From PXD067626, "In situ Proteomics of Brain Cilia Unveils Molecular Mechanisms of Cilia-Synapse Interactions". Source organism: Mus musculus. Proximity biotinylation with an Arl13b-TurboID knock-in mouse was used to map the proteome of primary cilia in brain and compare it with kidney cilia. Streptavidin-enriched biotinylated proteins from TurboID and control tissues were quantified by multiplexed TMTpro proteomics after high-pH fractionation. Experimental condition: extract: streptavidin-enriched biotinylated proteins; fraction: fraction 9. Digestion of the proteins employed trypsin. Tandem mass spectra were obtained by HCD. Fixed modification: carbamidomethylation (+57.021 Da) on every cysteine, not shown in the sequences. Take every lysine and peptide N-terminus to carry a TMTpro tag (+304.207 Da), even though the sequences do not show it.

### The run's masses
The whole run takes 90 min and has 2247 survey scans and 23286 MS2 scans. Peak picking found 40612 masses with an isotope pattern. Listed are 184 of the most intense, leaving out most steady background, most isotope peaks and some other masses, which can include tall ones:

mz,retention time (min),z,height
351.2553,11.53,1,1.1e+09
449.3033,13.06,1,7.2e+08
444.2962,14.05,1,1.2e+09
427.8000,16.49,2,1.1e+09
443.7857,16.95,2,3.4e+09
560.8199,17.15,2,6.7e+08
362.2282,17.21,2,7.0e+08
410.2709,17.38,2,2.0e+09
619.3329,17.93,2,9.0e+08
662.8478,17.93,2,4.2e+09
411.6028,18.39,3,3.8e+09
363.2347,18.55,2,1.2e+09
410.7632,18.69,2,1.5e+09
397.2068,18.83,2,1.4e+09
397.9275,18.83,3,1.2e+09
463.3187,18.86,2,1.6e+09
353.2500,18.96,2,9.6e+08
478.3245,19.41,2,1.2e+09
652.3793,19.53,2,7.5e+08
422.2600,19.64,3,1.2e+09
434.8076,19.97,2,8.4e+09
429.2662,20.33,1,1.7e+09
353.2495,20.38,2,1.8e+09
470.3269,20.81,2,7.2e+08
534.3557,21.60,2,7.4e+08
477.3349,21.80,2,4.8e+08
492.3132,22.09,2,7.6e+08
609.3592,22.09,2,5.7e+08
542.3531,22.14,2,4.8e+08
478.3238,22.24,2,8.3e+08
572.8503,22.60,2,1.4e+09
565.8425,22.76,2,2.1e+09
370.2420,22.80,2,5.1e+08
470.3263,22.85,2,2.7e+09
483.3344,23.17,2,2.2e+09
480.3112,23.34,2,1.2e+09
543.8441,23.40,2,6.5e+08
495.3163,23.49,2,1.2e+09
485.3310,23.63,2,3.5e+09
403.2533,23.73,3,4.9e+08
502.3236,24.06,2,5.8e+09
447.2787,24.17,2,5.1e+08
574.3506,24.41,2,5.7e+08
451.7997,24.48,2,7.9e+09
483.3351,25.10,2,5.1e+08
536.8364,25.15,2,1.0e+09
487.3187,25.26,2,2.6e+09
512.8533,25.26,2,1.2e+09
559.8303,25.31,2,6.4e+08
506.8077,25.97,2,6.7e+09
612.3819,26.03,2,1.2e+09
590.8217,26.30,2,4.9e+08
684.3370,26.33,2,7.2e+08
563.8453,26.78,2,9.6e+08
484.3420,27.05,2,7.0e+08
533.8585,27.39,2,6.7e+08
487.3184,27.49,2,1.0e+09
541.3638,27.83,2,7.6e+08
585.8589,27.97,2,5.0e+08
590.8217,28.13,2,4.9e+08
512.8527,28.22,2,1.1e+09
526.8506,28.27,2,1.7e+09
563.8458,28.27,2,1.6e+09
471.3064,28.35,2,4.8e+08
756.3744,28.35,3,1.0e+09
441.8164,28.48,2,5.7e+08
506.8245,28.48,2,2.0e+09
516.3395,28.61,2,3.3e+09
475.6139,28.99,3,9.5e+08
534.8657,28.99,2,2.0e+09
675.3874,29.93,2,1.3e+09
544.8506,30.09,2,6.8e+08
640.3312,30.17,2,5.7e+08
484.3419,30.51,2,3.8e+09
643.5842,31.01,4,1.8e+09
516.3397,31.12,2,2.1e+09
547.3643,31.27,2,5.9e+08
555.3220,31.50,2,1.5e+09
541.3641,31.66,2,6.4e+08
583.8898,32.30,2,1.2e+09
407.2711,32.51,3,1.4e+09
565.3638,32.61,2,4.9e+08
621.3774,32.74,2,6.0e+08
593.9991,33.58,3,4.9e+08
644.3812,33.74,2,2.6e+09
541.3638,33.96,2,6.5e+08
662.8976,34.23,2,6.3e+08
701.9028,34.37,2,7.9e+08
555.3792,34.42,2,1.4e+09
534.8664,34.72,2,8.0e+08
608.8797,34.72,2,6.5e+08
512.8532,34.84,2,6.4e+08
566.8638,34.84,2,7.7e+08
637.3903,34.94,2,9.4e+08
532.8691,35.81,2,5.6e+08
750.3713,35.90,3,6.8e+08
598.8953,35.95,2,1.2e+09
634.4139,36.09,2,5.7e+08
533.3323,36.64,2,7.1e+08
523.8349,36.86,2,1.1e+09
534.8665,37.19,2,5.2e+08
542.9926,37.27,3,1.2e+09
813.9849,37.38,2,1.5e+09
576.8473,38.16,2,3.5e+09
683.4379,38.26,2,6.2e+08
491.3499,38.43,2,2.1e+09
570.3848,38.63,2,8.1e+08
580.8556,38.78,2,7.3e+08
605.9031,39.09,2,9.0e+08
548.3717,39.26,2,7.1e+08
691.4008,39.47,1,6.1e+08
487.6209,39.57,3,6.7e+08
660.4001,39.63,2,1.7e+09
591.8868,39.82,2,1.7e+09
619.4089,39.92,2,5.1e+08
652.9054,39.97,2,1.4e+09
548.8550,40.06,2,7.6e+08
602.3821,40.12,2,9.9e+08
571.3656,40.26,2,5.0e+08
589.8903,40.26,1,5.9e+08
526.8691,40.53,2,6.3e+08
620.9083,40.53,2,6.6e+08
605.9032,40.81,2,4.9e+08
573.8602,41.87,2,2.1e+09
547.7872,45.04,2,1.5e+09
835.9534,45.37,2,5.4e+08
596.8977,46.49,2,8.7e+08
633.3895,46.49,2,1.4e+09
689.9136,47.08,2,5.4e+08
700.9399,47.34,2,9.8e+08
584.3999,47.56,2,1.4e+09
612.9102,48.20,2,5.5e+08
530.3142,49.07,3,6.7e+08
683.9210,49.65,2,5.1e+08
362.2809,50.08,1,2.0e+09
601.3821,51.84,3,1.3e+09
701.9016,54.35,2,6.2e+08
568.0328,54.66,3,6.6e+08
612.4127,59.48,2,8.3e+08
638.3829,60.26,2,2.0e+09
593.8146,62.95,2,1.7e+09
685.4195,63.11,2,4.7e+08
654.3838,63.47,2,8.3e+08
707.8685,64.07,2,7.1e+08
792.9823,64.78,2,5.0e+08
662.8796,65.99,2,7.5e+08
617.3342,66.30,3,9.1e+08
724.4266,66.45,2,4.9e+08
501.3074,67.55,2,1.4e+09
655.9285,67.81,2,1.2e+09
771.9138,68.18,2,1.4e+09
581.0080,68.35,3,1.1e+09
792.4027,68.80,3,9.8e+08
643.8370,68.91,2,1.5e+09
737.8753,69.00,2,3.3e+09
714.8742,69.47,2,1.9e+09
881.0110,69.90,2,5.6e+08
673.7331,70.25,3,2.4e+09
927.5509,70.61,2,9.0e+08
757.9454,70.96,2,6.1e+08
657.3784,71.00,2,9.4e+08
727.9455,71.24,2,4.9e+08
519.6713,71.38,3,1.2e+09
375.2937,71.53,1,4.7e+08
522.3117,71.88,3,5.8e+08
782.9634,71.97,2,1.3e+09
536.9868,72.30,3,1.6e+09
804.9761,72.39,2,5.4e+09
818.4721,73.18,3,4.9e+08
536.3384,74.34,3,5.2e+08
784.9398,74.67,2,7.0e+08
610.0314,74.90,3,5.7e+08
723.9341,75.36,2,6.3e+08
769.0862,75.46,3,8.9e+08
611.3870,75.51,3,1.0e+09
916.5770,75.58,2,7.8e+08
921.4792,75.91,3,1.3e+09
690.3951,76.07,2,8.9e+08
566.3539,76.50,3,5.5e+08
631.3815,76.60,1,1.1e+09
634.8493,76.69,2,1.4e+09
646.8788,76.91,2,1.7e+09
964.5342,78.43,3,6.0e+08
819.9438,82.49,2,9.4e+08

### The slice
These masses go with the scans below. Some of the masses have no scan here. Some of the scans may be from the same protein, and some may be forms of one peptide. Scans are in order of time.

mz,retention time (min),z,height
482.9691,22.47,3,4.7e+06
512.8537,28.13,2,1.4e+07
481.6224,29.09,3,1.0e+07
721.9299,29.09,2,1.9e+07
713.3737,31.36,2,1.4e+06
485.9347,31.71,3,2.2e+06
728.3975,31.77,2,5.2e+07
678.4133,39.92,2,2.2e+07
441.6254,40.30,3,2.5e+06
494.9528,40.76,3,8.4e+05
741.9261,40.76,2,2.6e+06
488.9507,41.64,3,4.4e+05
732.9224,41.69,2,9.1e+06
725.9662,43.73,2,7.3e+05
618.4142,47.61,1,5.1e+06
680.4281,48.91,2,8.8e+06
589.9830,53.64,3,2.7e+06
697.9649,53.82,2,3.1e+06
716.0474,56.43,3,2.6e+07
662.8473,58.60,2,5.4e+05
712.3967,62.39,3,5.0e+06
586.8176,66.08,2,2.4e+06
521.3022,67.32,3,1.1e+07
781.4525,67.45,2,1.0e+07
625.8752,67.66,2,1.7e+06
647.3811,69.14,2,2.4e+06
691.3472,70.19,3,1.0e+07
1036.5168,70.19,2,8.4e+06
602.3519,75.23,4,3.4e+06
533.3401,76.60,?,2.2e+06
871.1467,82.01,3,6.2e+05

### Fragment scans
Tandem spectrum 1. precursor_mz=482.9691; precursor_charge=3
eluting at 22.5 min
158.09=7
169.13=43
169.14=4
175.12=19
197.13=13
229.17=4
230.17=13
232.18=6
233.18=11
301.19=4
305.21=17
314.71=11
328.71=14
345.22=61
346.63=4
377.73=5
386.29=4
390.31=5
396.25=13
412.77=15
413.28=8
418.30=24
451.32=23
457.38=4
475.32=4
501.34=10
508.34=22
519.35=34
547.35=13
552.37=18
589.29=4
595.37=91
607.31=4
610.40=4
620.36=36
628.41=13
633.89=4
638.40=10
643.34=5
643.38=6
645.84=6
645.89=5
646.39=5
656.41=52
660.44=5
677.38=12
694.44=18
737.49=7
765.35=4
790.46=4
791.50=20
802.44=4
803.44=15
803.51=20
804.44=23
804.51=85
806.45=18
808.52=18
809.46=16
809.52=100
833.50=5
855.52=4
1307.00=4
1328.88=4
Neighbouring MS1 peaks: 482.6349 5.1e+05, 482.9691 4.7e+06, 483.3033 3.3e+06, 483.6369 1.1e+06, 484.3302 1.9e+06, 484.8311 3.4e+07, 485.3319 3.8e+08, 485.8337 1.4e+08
Candidate: ITHPVSGK
Conf.: 98%
Peak identities:
- intact tag, 305.21
- b3++, 328.71
- a1, 390.31
- y5++, 396.25
- b1, 418.30
- y1, 451.32
- b2-H2O, 501.34
- y2, 508.34
- b2, 519.35
- y3, 595.37
- a3, 628.41
- b3-H2O, 638.40
- b3, 656.41
- y4, 694.44
- y5, 791.50

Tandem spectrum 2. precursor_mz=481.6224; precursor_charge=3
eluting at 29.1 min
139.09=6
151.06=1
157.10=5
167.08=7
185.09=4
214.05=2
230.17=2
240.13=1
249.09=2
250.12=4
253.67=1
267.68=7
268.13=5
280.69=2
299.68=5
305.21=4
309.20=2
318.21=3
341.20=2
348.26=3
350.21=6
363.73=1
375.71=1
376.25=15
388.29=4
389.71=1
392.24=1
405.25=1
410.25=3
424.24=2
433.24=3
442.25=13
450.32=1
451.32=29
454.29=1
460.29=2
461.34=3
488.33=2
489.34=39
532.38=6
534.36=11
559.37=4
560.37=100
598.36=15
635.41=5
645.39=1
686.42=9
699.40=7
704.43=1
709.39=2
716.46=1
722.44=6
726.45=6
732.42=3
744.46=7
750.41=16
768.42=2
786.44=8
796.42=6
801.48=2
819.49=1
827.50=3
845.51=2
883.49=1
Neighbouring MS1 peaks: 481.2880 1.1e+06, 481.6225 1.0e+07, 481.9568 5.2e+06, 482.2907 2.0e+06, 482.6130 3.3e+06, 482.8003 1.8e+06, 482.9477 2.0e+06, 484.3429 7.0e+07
Candidate: ALAPSTM[Oxidation]K
Conf.: 99%
Peak identities:
- int PS-CO, 157.10
- int PS-H2O, 167.08
- int PS, 185.09
- int TM[Oxidation], 249.09
- y2-CH4SO++, 267.68
- y2++, 299.68
- intact tag, 305.21
- y3-CH4SO++, 318.21
- y3-H2O++, 341.20
- a1, 348.26
- y3++, 350.21
- b1, 376.25
- y5-CH4SO++, 410.25
- y5-H2O++, 433.24
- y5++, 442.25
- y1, 451.32
- p-CH4SO+++, 460.29
- a2, 461.34
- b2, 489.34
- a3, 532.38
- y2-CH4SO, 534.36
- b3, 560.37
- y2, 598.36
- y3-CH4SO, 635.41
- y3, 699.40
- a5, 716.46
- y4-CH4SO, 722.44
- b5-H2O, 726.45
- b5, 744.46
- y4-H2O, 768.42
- y4, 786.44
- y5-CH4SO, 819.49
- b6-H2O, 827.50
- b6, 845.51
- y5, 883.49

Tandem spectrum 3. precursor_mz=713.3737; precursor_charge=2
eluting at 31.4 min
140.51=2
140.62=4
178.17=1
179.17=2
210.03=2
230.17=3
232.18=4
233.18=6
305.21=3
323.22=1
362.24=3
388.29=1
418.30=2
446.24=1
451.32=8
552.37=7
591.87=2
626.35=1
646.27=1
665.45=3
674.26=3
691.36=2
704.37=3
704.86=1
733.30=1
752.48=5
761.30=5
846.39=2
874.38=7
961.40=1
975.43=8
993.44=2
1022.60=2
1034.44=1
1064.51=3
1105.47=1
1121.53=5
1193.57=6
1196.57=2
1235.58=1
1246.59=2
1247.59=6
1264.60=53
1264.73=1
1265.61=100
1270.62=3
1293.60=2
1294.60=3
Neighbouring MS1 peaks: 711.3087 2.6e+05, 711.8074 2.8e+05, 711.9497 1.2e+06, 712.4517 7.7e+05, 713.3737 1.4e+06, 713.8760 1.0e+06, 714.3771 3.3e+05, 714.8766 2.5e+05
Candidate: no confident match

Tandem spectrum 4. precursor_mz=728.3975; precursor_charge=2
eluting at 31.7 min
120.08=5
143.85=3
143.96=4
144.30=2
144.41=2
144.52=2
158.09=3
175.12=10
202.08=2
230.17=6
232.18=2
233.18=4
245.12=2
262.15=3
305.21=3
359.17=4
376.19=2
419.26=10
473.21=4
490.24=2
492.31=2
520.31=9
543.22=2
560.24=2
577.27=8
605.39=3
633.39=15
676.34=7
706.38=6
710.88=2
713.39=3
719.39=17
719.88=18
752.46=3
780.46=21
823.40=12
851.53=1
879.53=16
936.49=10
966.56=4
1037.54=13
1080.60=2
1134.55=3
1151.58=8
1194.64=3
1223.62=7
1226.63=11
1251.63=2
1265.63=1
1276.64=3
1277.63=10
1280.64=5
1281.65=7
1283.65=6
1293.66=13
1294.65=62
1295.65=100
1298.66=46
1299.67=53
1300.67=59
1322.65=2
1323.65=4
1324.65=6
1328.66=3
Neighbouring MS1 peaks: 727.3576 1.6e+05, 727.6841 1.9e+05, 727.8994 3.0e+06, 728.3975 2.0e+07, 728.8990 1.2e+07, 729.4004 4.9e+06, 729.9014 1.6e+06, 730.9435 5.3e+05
Candidate: NTLFVSNNSR
Conf.: 99%
Peak identities:
- immonium F, 120.08
- y1-NH3, 158.09
- y1, 175.12
- y2-NH3, 245.12
- y2, 262.15
- intact tag, 305.21
- y3-NH3, 359.17
- y3, 376.19
- b1, 419.26
- y4-NH3, 473.21
- y4, 490.24
- a2, 492.31
- b2, 520.31
- y5-NH3, 560.24
- y5, 577.27
- a3, 605.39
- b3, 633.39
- y6, 676.34
- p-H2O++, 719.39
- p-NH3++, 719.88
- a4, 752.46
- b4, 780.46
- y7, 823.40
- a5, 851.53
- b5, 879.53
- y8, 936.49
- b6, 966.56
- y9, 1037.54
- b7, 1080.60
- b8, 1194.64

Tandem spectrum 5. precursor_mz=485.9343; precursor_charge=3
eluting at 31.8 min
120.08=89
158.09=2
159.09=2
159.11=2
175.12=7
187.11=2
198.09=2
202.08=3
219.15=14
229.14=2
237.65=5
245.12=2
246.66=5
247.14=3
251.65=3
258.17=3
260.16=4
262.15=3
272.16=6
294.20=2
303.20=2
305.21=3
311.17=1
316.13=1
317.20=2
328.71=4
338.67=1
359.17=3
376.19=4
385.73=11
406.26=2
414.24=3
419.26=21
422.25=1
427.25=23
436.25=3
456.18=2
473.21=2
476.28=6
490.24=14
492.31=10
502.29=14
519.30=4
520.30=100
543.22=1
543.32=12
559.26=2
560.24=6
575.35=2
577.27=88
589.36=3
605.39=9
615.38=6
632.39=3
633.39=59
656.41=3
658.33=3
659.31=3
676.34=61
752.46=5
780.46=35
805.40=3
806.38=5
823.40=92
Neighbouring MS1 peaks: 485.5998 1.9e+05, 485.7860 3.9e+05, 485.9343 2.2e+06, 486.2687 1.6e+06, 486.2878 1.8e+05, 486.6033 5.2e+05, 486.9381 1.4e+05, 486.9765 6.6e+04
The same neutral mass as scan 4, at another charge and at about the same time. Shared peaks include that scan's b4, y1, y2, y3, y4, y5, y6 and y7.
Candidate: NTLFVSNNSR
Conf.: 99%
Peak identities:
- immonium F, 120.08
- y1-NH3, 158.09
- int VS-CO, 159.11
- y1, 175.12
- int VS, 187.11
- int SN, 202.08
- int FV-CO, 219.15
- y2-NH3, 245.12
- int FV, 247.14
- y2, 262.15
- intact tag, 305.21
- int SNN, 316.13
- y6++, 338.67
- y3-NH3, 359.17
- y3, 376.19
- b1, 419.26
- y4-NH3, 473.21
- y4, 490.24
- a2, 492.31
- b2-H2O, 502.29
- b2, 520.30
- y5-H2O, 559.26
- y5-NH3, 560.24
- y5, 577.27
- a3, 605.39
- b3-H2O, 615.38
- b3, 633.39
- y6-H2O, 658.33
- y6-NH3, 659.31
- y6, 676.34
- a4, 752.46
- b4, 780.46
- y7-H2O, 805.40
- y7-NH3, 806.38
- y7, 823.40

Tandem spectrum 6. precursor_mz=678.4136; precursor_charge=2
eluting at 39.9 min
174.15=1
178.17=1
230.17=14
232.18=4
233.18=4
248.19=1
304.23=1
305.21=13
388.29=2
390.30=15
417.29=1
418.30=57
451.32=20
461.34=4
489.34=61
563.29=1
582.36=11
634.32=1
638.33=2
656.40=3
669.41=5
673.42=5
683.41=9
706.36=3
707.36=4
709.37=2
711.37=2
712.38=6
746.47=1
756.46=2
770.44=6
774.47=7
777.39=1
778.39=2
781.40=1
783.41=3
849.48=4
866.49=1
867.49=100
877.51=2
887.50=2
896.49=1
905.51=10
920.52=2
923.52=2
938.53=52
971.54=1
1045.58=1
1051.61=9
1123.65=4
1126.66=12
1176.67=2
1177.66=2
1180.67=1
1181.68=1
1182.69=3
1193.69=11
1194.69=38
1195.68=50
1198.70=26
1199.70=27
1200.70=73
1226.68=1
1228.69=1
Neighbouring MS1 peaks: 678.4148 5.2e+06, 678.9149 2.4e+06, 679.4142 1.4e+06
Candidate: LAPSTMK
Conf.: 99%
Peak identities:
- intact tag, 305.21
- a1, 390.30
- b1, 418.30
- y1, 451.32
- a2, 461.34
- b2, 489.34
- y2, 582.36
- p-H2O++, 669.41
- b4, 673.42
- y3, 683.41
- a5, 746.47
- b5-H2O, 756.46
- y4, 770.44
- b5, 774.47
- y5-H2O, 849.48
- y5, 867.49
- a6, 877.51
- b6-H2O, 887.50
- b6, 905.51
- y6-H2O, 920.52
- y6, 938.53

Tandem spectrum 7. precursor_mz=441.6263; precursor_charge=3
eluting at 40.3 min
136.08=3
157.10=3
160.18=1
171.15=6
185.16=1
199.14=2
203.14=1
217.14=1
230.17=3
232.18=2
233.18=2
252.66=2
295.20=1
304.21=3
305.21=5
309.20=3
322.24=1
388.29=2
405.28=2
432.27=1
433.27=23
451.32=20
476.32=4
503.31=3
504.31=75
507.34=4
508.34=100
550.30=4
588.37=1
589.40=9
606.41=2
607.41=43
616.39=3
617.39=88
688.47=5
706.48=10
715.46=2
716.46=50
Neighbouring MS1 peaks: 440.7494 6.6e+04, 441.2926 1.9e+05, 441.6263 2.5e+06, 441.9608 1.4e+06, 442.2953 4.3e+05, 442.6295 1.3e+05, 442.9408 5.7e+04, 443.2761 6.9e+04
Candidate: QALVVGK
Conf.: 99%
Peak identities:
- int VG, 157.10
- int VV-CO, 171.15
- int VV, 199.14
- y3++, 304.21
- intact tag, 305.21
- a1, 405.28
- b1, 433.27
- y1, 451.32
- a2, 476.32
- b2, 504.31
- y2, 508.34
- a3, 589.40
- y3, 607.41
- b3, 617.39
- y4-H2O, 688.47
- y4, 706.48
- b4, 716.46

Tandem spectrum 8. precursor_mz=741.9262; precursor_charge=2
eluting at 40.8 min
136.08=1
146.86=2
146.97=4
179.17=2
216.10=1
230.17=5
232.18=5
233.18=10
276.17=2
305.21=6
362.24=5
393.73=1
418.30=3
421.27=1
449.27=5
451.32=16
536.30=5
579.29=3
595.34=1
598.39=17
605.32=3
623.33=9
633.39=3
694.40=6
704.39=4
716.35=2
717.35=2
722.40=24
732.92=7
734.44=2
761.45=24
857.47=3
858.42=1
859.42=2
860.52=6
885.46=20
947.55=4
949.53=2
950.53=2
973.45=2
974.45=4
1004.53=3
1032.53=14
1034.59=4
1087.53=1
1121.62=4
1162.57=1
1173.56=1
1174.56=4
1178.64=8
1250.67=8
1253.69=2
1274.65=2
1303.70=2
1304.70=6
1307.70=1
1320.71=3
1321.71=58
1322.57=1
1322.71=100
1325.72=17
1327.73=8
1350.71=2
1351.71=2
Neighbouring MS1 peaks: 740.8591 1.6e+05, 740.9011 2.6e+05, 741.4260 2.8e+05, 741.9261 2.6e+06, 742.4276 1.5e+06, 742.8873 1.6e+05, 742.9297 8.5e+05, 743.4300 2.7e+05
Candidate: GSSSVYFK
Conf.: 99%
Peak identities:
- immonium Y, 136.08
- intact tag, 305.21
- b1, 362.24
- a2, 421.27
- b2, 449.27
- y1, 451.32
- b3, 536.30
- a4, 595.34
- y2, 598.39
- b4-H2O, 605.32
- b4, 623.33
- a5, 694.40
- b5-H2O, 704.39
- b5, 722.40
- p-H2O++, 732.92
- y3, 761.45
- a6, 857.47
- y4, 860.52
- b6, 885.46
- y5, 947.55
- a7, 1004.53
- b7, 1032.53
- y6, 1034.59
- y7, 1121.62
Further peaks fit a co-eluting peptide: ISQTSQVSIDAAHGYSPR, 3+, precursor 741.06. Ions: y5 579.29, b3 633.39, y6 716.35, b4 734.44, y8 858.42, b6 949.53, y9 973.45, y11 1173.56

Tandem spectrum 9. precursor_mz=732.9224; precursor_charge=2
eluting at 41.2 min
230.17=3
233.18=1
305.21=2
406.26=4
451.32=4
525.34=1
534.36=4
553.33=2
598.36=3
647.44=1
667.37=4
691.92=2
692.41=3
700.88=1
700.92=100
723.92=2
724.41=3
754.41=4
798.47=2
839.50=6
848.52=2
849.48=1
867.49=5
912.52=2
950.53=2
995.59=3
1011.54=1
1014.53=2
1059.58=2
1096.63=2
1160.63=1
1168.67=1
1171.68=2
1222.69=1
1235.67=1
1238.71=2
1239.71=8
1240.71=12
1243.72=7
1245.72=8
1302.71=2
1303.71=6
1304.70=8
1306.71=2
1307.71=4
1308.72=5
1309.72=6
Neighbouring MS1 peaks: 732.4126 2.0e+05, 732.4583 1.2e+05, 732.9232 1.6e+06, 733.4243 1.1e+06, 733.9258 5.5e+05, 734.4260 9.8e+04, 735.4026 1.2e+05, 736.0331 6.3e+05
Candidate: TFNSIM[Oxidation]K
Conf.: 99%
Peak identities:
- intact tag, 305.21
- b1, 406.26
- y1, 451.32
- a2, 525.34
- y2-CH4SO, 534.36
- b2, 553.33
- y2, 598.36
- y3-CH4SO, 647.44
- b3, 667.37
- p-CH4SO++, 700.92
- p-H2O++, 723.92
- p-NH3++, 724.41
- b4, 754.41
- y4, 798.47
- a5, 839.50
- y5-CH4SO, 848.52
- b5-H2O, 849.48
- b5, 867.49
- y5, 912.52
- b6-CH4SO, 950.53
- y6-CH4SO, 995.59
- b6, 1014.53
- y6, 1059.58

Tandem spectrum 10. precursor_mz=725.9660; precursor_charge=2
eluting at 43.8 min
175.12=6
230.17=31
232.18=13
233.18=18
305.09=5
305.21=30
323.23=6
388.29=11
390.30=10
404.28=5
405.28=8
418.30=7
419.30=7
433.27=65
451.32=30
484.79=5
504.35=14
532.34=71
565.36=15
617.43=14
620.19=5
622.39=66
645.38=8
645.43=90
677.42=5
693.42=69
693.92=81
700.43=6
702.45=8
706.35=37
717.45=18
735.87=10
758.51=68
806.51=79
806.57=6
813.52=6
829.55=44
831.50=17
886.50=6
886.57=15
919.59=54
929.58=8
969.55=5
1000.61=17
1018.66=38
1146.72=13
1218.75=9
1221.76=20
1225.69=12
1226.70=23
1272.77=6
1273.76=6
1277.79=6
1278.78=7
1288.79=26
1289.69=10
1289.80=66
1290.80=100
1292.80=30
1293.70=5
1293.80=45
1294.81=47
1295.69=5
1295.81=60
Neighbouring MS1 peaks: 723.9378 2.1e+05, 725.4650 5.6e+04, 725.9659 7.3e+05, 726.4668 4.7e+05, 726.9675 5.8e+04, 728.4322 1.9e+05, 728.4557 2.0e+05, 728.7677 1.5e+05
Candidate: QVILAGNK
Conf.: 99%
Peak identities:
- intact tag, 305.21
- a1, 405.28
- b1, 433.27
- y1, 451.32
- a2, 504.35
- b2, 532.34
- y2, 565.36
- a3, 617.43
- y3, 622.39
- b3, 645.43
- y4, 693.42
- p-NH3++, 717.45
- b4, 758.51
- y5, 806.51
- b5, 829.55
- b6, 886.57
- y6, 919.59
- b7, 1000.61
- y7, 1018.66

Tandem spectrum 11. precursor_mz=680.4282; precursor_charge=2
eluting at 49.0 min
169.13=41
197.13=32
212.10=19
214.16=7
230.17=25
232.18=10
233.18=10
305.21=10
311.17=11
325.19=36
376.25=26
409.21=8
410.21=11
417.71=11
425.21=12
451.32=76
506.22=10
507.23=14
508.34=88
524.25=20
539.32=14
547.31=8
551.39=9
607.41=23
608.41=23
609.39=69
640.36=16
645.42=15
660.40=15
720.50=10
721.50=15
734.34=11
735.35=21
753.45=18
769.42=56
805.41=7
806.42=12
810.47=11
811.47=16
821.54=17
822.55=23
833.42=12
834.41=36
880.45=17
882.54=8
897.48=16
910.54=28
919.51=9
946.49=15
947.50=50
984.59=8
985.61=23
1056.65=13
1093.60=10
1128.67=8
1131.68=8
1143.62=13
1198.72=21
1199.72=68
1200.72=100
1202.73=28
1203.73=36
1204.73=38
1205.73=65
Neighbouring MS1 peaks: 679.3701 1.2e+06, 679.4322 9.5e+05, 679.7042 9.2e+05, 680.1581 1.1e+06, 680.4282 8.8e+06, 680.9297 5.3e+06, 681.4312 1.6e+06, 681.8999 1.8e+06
Candidate: AYTLGVK
Conf.: 80%
Peak identities:
- intact tag, 305.21
- b1, 376.25
- y1, 451.32
- b2, 539.32
- y3, 607.41
- b3, 640.36
- y4, 720.50
- b4, 753.45
- b5, 810.47
- y5, 821.54

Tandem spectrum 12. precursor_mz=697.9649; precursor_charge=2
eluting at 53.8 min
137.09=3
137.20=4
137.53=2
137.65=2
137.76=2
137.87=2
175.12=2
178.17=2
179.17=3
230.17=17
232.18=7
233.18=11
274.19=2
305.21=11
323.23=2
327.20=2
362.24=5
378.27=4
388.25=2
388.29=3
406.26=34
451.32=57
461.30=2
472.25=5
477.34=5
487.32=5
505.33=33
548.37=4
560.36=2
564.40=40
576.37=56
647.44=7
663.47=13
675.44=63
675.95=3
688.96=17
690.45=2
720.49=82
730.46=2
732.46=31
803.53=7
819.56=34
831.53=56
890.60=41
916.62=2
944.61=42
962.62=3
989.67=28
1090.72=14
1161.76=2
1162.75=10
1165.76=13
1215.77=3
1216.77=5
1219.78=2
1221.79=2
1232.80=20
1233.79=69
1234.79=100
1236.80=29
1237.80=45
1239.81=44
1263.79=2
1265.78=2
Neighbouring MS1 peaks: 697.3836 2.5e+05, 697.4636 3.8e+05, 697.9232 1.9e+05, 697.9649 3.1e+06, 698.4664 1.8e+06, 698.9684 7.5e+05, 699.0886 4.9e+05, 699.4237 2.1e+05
Candidate: TVAVGVIK
Conf.: 99%
Peak identities:
- intact tag, 305.21
- int VAVG, 327.20
- a1, 378.27
- b1, 406.26
- y1, 451.32
- a2, 477.34
- b2-H2O, 487.32
- b2, 505.33
- a3, 548.37
- y2, 564.40
- b3, 576.37
- a4, 647.44
- y3, 663.47
- b4, 675.44
- p-H2O++, 688.96
- y4, 720.49
- b5, 732.46
- a6, 803.53
- y5, 819.56
- b6, 831.53
- y6, 890.60
- a7, 916.62
- b7, 944.61
- y7, 989.67

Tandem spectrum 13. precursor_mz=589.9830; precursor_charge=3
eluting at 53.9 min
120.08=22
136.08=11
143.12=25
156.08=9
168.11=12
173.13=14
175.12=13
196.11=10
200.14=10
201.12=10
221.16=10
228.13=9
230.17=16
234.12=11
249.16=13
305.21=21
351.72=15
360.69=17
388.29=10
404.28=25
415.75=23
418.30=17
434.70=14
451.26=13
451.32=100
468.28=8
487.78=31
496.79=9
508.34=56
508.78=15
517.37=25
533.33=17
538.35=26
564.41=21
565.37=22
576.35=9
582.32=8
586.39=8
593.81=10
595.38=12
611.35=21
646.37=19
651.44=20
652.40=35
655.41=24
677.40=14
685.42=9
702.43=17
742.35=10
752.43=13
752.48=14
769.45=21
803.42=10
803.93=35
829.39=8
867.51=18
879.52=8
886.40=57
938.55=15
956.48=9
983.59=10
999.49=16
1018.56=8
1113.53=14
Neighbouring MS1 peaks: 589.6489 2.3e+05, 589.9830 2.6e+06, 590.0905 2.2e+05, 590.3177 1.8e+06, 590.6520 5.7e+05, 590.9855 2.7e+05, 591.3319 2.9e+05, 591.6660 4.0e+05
Candidate: YNCSGLNFGK
Conf.: 99%
Peak identities:
- immonium F, 120.08
- immonium Y, 136.08
- intact tag, 305.21
- y1, 451.32
- b1, 468.28
- y2, 508.34
- b2, 582.32
- y8++, 593.81
- y3, 655.41
- b3, 742.35
- y4-NH3, 752.43
- y4, 769.45
- b4, 829.39
- b5, 886.40
- b6, 999.49
- b7, 1113.53
Further peaks fit a co-eluting peptide: IFHQADTSLK, 3+, precursor 590.01. Ions: y2 564.41, b2 565.37, y3 651.44, b3 702.43, y4 752.48, y5 867.51, y6 938.55

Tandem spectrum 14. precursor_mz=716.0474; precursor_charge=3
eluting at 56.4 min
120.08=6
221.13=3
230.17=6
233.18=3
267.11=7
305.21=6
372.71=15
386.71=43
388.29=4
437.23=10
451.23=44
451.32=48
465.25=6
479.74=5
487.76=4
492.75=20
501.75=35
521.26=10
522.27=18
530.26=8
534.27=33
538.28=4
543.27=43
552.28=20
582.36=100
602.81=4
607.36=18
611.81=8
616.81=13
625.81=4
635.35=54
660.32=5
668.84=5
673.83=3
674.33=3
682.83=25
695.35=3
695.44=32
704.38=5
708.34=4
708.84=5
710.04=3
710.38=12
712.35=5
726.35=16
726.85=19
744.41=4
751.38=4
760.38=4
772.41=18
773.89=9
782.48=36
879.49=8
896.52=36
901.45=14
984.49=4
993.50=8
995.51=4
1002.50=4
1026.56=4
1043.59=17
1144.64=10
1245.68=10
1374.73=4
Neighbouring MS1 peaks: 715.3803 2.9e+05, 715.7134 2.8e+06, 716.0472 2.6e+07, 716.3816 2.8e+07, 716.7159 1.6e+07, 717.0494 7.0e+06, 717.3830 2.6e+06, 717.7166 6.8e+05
Candidate: CGIHETTFNSIMK
Conf.: 99%
Peak identities:
- immonium F, 120.08
- int HE, 267.11
- intact tag, 305.21
- b4++, 386.71
- b5++, 451.23
- y1, 451.32
- b1, 465.25
- b6-H2O++, 492.75
- b6++, 501.75
- b2, 522.27
- b7-H2O++, 543.27
- b7++, 552.28
- y2, 582.36
- a3, 607.36
- b8-H2O++, 616.81
- b8++, 625.81
- b3, 635.35
- b9-H2O++, 673.83
- b9-H2O++ iso1, 674.33
- b9++, 682.83
- y3, 695.44
- p-H2O+++, 710.04
- p-NH3+++, 710.38
- b10++, 726.35
- b10++ iso1, 726.85
- a4, 744.41
- b4, 772.41
- b11-H2O++, 773.89
- y4, 782.48
- y5-NH3, 879.49
- y5, 896.52
- b5, 901.45
- b6-H2O, 984.49
- b6, 1002.50
- y6-NH3, 1026.56
- y6, 1043.59
- y7, 1144.64
- y8, 1245.68
- y9, 1374.73

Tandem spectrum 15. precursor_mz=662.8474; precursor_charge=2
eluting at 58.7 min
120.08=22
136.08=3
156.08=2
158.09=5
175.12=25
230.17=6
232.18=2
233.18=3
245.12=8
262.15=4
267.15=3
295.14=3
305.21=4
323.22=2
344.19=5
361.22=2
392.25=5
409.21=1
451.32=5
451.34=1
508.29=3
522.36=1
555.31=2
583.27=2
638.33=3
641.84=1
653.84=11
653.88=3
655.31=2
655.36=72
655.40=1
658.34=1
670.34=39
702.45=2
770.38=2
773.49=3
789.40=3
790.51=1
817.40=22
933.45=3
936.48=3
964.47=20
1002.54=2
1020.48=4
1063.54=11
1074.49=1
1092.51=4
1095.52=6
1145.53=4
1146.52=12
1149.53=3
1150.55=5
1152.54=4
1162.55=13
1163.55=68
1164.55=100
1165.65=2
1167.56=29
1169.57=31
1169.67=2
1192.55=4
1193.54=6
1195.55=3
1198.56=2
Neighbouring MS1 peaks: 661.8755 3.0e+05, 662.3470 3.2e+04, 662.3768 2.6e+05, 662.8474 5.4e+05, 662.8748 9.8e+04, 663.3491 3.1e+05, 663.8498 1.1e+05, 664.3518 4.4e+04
Candidate: SYDFFVSR
Conf.: 99%
Peak identities:
- immonium F, 120.08
- immonium Y, 136.08
- y1-NH3, 158.09
- y1, 175.12
- y2-NH3, 245.12
- y2, 262.15
- int FF-CO, 267.15
- int FF, 295.14
- intact tag, 305.21
- y3-NH3, 344.19
- y3, 361.22
- b1, 392.25
- y4, 508.29
- b2, 555.31
- y5-NH3, 638.33
- p-H2O++, 653.84
- y5, 655.36
- b3, 670.34
- y6, 770.38
- a4, 789.40
- b4, 817.40
- y7, 933.45
- a5, 936.48
- b5, 964.47
- b6, 1063.54

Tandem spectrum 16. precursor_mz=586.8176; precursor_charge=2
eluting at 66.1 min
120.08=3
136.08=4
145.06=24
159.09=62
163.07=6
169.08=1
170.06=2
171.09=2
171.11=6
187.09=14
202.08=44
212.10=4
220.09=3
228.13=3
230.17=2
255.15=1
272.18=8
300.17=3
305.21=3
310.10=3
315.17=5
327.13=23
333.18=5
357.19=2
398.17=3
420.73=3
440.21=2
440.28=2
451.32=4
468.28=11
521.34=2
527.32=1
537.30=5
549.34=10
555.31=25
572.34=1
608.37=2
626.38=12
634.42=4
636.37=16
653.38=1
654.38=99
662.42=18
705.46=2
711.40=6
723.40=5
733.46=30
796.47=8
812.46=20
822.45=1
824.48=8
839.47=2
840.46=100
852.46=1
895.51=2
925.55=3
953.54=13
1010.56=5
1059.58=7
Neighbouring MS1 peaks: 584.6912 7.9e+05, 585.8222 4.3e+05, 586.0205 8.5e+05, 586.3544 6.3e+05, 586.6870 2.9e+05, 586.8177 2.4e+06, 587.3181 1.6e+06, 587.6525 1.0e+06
Candidate: YSVWIGGS
Conf.: 99%
Peak identities:
- immonium Y, 136.08
- y2-H2O, 145.06
- immonium W, 159.09
- y2, 163.07
- int IG, 171.11
- y3-H2O, 202.08
- y3, 220.09
- int IGG, 228.13
- int WI-CO, 272.18
- int WI, 300.17
- intact tag, 305.21
- y4-H2O, 315.17
- y4, 333.18
- int WIG, 357.19
- a1, 440.28
- b1, 468.28
- a2, 527.32
- b2-H2O, 537.30
- b2, 555.31
- a3, 626.38
- b3-H2O, 636.37
- b3, 654.38
- a4, 812.46
- b4-H2O, 822.45
- b4, 840.46
- a5, 925.55
- b5, 953.54
- b6, 1010.56

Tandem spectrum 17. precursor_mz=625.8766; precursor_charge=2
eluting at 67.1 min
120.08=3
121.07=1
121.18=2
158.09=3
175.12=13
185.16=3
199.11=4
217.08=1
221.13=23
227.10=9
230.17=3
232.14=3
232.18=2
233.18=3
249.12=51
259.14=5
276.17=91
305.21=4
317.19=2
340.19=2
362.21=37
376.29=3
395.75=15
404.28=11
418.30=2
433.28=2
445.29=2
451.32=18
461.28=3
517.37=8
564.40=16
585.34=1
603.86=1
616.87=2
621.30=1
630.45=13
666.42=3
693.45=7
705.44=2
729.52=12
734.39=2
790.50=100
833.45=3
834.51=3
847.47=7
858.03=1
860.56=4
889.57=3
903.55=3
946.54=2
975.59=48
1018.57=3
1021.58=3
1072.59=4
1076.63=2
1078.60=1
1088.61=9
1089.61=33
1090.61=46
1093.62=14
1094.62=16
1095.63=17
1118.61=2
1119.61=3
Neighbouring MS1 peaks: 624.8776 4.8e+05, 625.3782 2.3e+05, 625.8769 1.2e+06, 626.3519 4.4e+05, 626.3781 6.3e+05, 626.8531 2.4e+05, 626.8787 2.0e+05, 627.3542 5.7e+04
Candidate: VLLVMDTR
Conf.: 99%
Peak identities:
- y1-NH3, 158.09
- y1, 175.12
- y2-NH3, 259.14
- y2, 276.17
- intact tag, 305.21
- a1, 376.29
- b1, 404.28
- b2, 517.37
- p-H2O++, 616.87
- y5, 621.30
- b3, 630.45
- b4, 729.52
- y6, 734.39
- y7, 847.47
- b5, 860.56
- b6, 975.59
- b7, 1076.63

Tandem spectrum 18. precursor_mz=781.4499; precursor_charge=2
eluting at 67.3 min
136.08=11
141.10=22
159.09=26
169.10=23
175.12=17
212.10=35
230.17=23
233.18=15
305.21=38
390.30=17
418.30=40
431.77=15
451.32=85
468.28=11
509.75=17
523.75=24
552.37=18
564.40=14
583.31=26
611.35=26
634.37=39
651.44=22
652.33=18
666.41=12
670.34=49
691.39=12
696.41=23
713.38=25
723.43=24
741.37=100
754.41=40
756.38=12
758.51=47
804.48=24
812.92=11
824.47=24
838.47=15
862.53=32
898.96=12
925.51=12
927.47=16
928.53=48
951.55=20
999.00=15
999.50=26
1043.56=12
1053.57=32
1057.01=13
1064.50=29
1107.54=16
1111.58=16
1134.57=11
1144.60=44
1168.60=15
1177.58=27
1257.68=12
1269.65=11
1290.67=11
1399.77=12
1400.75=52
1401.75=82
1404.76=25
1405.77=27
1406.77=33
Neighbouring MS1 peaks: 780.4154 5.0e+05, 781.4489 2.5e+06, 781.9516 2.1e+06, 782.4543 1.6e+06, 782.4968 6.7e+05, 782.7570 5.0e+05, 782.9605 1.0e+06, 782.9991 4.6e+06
Candidate: ITDFGLCK
Conf.: 35%
Next best: LTDFGLCK (prob. 35%); ITDLGFCK (prob. 20%)
Peak identities, assuming the first:
- intact tag, 305.21
- a1, 390.30
- b1, 418.30
- y1, 451.32
- y2, 611.35
- b3, 634.37
- b5, 838.47
- y5, 928.53
- b6, 951.55
- y6, 1043.56
- b7, 1111.58
- y7, 1144.60

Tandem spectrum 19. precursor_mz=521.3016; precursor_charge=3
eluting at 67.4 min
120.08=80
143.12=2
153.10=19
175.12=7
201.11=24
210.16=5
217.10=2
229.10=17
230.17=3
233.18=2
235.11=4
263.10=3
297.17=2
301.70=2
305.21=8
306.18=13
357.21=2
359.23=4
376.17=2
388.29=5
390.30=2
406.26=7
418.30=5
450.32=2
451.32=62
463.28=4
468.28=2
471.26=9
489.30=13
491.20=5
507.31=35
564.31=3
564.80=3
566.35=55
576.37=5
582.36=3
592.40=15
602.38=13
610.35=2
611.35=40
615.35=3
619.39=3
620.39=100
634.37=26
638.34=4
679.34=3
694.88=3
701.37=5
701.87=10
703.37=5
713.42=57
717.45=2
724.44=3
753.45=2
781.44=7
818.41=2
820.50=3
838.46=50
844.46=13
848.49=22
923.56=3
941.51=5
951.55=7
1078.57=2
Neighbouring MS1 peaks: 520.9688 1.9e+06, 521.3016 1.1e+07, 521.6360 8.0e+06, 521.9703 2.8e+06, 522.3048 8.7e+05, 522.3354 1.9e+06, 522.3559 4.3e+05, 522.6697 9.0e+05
Candidate: ITDFGLCK
Conf.: 45%
Next best: LTDFGLCK (prob. 45%)
These differ only by I and L, which have the same mass.
Peak identities, assuming the first:
- immonium F, 120.08
- intact tag, 305.21
- y2++, 306.18
- a1, 390.30
- b1, 418.30
- y1, 451.32
- y2, 611.35
- b3, 634.37
- y3, 724.44
- a4, 753.45
- b4, 781.44
- b5, 838.46
- a6, 923.56
- b6, 951.55
Further peaks fit a co-eluting peptide: TTLPMFDK, 3+, precursor 520.97. Ions: b2 507.31, y2 566.35, b3 620.39, y3 713.42, b4 717.45, y4 844.46, b5 848.49, y5 941.51

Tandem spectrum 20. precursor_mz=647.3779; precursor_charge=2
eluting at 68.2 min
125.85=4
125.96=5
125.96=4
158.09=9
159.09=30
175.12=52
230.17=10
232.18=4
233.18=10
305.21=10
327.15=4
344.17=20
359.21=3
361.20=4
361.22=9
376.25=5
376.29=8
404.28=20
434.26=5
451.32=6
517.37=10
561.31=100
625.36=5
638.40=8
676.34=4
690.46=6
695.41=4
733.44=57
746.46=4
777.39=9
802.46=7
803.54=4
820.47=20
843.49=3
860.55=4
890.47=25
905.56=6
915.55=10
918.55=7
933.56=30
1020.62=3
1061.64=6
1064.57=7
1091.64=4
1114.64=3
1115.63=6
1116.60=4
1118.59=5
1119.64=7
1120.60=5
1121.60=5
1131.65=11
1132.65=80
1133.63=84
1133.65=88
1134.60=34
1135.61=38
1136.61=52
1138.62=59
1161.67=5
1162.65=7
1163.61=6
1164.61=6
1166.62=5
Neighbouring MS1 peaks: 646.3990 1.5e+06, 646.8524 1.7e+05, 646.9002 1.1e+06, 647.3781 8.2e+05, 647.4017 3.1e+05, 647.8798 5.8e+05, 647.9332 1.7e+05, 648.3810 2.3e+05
Candidate: VLESSLWR
Conf.: 98%
Peak identities:
- y1-NH3, 158.09
- immonium W, 159.09
- y1, 175.12
- intact tag, 305.21
- y2-NH3, 344.17
- y2, 361.20
- a1, 376.29
- b1, 404.28
- b2, 517.37
- y4, 561.31
- b4, 733.44
- y6, 777.39
- b5-H2O, 802.46
- b5, 820.47
- y7, 890.47
- a6, 905.56
- b6-H2O, 915.55
- b6, 933.56
- a7, 1091.64
- b7, 1119.64

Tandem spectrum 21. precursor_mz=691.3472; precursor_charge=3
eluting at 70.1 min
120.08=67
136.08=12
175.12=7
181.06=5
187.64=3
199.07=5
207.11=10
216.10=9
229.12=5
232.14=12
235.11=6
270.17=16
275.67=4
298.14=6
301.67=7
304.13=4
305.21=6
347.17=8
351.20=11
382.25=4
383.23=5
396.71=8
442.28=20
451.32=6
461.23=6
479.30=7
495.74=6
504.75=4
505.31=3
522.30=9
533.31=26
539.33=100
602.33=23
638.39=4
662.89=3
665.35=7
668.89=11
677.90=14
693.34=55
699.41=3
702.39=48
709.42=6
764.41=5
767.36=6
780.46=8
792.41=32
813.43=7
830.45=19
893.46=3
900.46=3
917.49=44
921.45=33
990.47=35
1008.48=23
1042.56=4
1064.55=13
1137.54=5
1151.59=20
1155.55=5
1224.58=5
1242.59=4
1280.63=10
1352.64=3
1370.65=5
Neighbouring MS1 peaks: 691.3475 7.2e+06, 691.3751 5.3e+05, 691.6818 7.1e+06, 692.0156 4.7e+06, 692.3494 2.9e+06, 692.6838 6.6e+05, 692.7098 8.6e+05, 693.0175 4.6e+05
Candidate: PMCVESFSQYPPLGR
Conf.: 99%
Peak identities:
- immonium F, 120.08
- immonium Y, 136.08
- y1, 175.12
- int SF-CO, 207.11
- int SQ, 216.10
- int VE, 229.12
- y2, 232.14
- int SF, 235.11
- y5++, 270.17
- intact tag, 305.21
- y4, 442.28
- a2, 505.31
- y5-NH3, 522.30
- b2, 533.31
- y5, 539.33
- a3, 665.35
- b3, 693.34
- y6, 702.39
- a4, 764.41
- b4, 792.41
- y7-NH3, 813.43
- y7, 830.45
- y8-NH3, 900.46
- y8, 917.49
- b5, 921.45
- b6-H2O, 990.47
- b6, 1008.48
- y9, 1064.55
- b7-H2O, 1137.54
- y10, 1151.59
- b7, 1155.55
- b8-H2O, 1224.58
- b8, 1242.59
- y11, 1280.63
- b9-H2O, 1352.64
- b9, 1370.65

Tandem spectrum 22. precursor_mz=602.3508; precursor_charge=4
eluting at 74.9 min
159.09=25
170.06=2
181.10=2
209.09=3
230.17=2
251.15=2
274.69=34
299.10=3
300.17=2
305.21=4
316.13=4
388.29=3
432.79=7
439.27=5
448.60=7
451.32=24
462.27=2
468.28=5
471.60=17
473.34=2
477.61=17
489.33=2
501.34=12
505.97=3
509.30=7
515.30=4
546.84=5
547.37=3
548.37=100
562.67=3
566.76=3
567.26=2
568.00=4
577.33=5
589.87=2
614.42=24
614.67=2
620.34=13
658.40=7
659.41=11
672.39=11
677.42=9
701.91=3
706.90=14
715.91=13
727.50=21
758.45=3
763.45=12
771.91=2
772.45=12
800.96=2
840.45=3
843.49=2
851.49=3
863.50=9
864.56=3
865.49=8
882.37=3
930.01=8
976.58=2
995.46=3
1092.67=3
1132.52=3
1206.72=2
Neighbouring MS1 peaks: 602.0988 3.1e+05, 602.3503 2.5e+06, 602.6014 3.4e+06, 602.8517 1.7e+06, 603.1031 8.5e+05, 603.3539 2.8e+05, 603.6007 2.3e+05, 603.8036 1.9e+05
Candidate: PVLIHLDNHSLWEPK
Conf.: 99%
Peak identities:
- immonium W, 159.09
- int IH, 251.15
- y2++, 274.69
- int LW, 300.17
- intact tag, 305.21
- int WE, 316.13
- b5++, 432.79
- b9+++, 448.60
- y1, 451.32
- a2, 473.34
- b10+++, 477.61
- b6++, 489.33
- b2, 501.34
- b11+++, 515.30
- b7++, 546.84
- y2, 548.37
- b12+++, 577.33
- b3, 614.42
- b13+++, 620.34
- y3-H2O, 659.41
- b9++, 672.39
- y3, 677.42
- b10-H2O++, 706.90
- b10++, 715.91
- b4, 727.50
- b11-H2O++, 763.45
- b11++, 772.45
- y11++, 840.45
- y4, 863.50
- b5, 864.56
- b12++, 865.49
- b13++, 930.01
- y5, 976.58
- b7, 1092.67
- b8, 1206.72

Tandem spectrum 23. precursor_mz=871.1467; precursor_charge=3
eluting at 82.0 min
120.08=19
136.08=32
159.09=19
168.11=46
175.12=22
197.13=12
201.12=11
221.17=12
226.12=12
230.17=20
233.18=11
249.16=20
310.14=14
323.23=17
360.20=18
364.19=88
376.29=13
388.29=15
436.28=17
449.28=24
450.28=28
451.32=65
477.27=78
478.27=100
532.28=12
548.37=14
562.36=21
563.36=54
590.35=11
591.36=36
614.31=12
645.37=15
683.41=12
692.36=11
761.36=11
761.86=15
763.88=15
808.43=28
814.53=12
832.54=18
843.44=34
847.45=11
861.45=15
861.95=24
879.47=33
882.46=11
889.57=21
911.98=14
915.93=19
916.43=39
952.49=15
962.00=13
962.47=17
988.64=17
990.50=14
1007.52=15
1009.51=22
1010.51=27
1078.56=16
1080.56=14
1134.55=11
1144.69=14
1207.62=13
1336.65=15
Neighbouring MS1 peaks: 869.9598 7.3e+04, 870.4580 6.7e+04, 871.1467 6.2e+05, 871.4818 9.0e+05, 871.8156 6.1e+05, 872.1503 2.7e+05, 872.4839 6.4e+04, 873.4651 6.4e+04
Candidate: VLTLTGVSSLEEAQAYLTAGQR
Conf.: 99%
Peak identities:
- immonium Y, 136.08
- y1, 175.12
- y3, 360.20
- a1, 376.29
- y5, 532.28
- y6, 645.37
- y7, 808.43
- b5-H2O, 814.53
- b5, 832.54
- y8, 879.47
- b6, 889.57
- b7, 988.64
- y9-NH3, 990.50
- y9, 1007.52
- y10, 1078.56
- b9-H2O, 1144.69
- y11, 1207.62
- y12, 1336.65

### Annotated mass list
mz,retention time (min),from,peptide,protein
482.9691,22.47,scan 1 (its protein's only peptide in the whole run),ITHPVSGK,Nudt9 (rests on one peptide)
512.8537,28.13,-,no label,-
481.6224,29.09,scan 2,ALAPSTM[Oxidation]K,Actg1 (or a close relative)
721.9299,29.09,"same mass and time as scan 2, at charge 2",ALAPSTM[Oxidation]K,Actg1 (or a close relative)
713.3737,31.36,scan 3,no label,-
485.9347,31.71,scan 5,NTLFVSNNSR,Pdxp
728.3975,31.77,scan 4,NTLFVSNNSR,Pdxp
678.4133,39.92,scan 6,LAPSTMK,Actg1 (or a close relative)
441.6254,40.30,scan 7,QALVVGK,Pdxp
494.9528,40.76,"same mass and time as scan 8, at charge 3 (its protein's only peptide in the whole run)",GSSSVYFK,Dop1b (rests on one peptide)
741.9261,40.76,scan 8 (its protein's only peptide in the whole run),GSSSVYFK,Dop1b (rests on one peptide)
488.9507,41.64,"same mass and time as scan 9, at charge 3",TFNSIM[Oxidation]K,Actg1 (or a close relative)
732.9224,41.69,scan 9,TFNSIM[Oxidation]K,Actg1 (or a close relative)
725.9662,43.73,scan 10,QVILAGNK,Rab3c
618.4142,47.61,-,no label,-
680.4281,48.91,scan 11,AYTLGVK (uncertain),"Eef1a2 (or a close relative), if the peptide is right"
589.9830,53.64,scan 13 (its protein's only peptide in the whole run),YNCSGLNFGK,Tmx2 (rests on one peptide)
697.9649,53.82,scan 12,TVAVGVIK,Eef1a2 (or a close relative)
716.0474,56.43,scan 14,CGIHETTFNSIMK,Actg1 (or a close relative)
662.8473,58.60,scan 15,SYDFFVSR,Efr3b
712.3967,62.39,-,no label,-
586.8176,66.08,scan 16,YSVWIGGS,Actg1 (or a close relative)
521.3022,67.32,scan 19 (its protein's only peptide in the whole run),ITDFGLCK (I or L uncertain),Akt2 (or a close relative) (rests on one peptide)
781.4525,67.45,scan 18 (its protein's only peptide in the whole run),ITDFGLCK (only a guess),"Akt2 (or a close relative), if the peptide is right (rests on one peptide)"
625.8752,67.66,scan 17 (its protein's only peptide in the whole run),VLLVMDTR,Rps6kc1 (rests on one peptide)
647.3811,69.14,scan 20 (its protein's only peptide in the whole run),VLESSLWR,Sorcs2 (rests on one peptide)
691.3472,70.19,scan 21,PMCVESFSQYPPLGR,Eef1a2
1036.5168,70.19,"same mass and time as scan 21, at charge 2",PMCVESFSQYPPLGR,Eef1a2
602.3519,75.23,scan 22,PVLIHLDNHSLWEPK,Efr3b
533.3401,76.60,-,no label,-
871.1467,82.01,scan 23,VLTLTGVSSLEEAQAYLTAGQR,Pdxp

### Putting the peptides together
- Scans 2, 6, 9, 14 and 16: 5 peptides of Actin, cytoplasmic 2 (Actg1, P63260). These scans cover residues 272-284, 319-326 and 337-344 of its 375 residues. Each could also come from a close relative.
- Scans 4, 5, 7 and 23: 3 peptides of Chronophin (Pdxp, P60487). These scans cover residues 53-62, 203-209 and 251-272 of its 292 residues.
- Scans 12 and 21: 2 peptides of Elongation factor 1-alpha 2 (Eef1a2, P62631). These scans cover residues 409-423 and 432-439 of its 463 residues. 1 of the peptides could also come from a close relative. Scan 11 may belong here too.
- Scans 15 and 22: 2 peptides of Protein EFR3 homolog B (Efr3b, Q6ZQ18). These scans cover residues 138-145 and 254-268 of its 817 residues.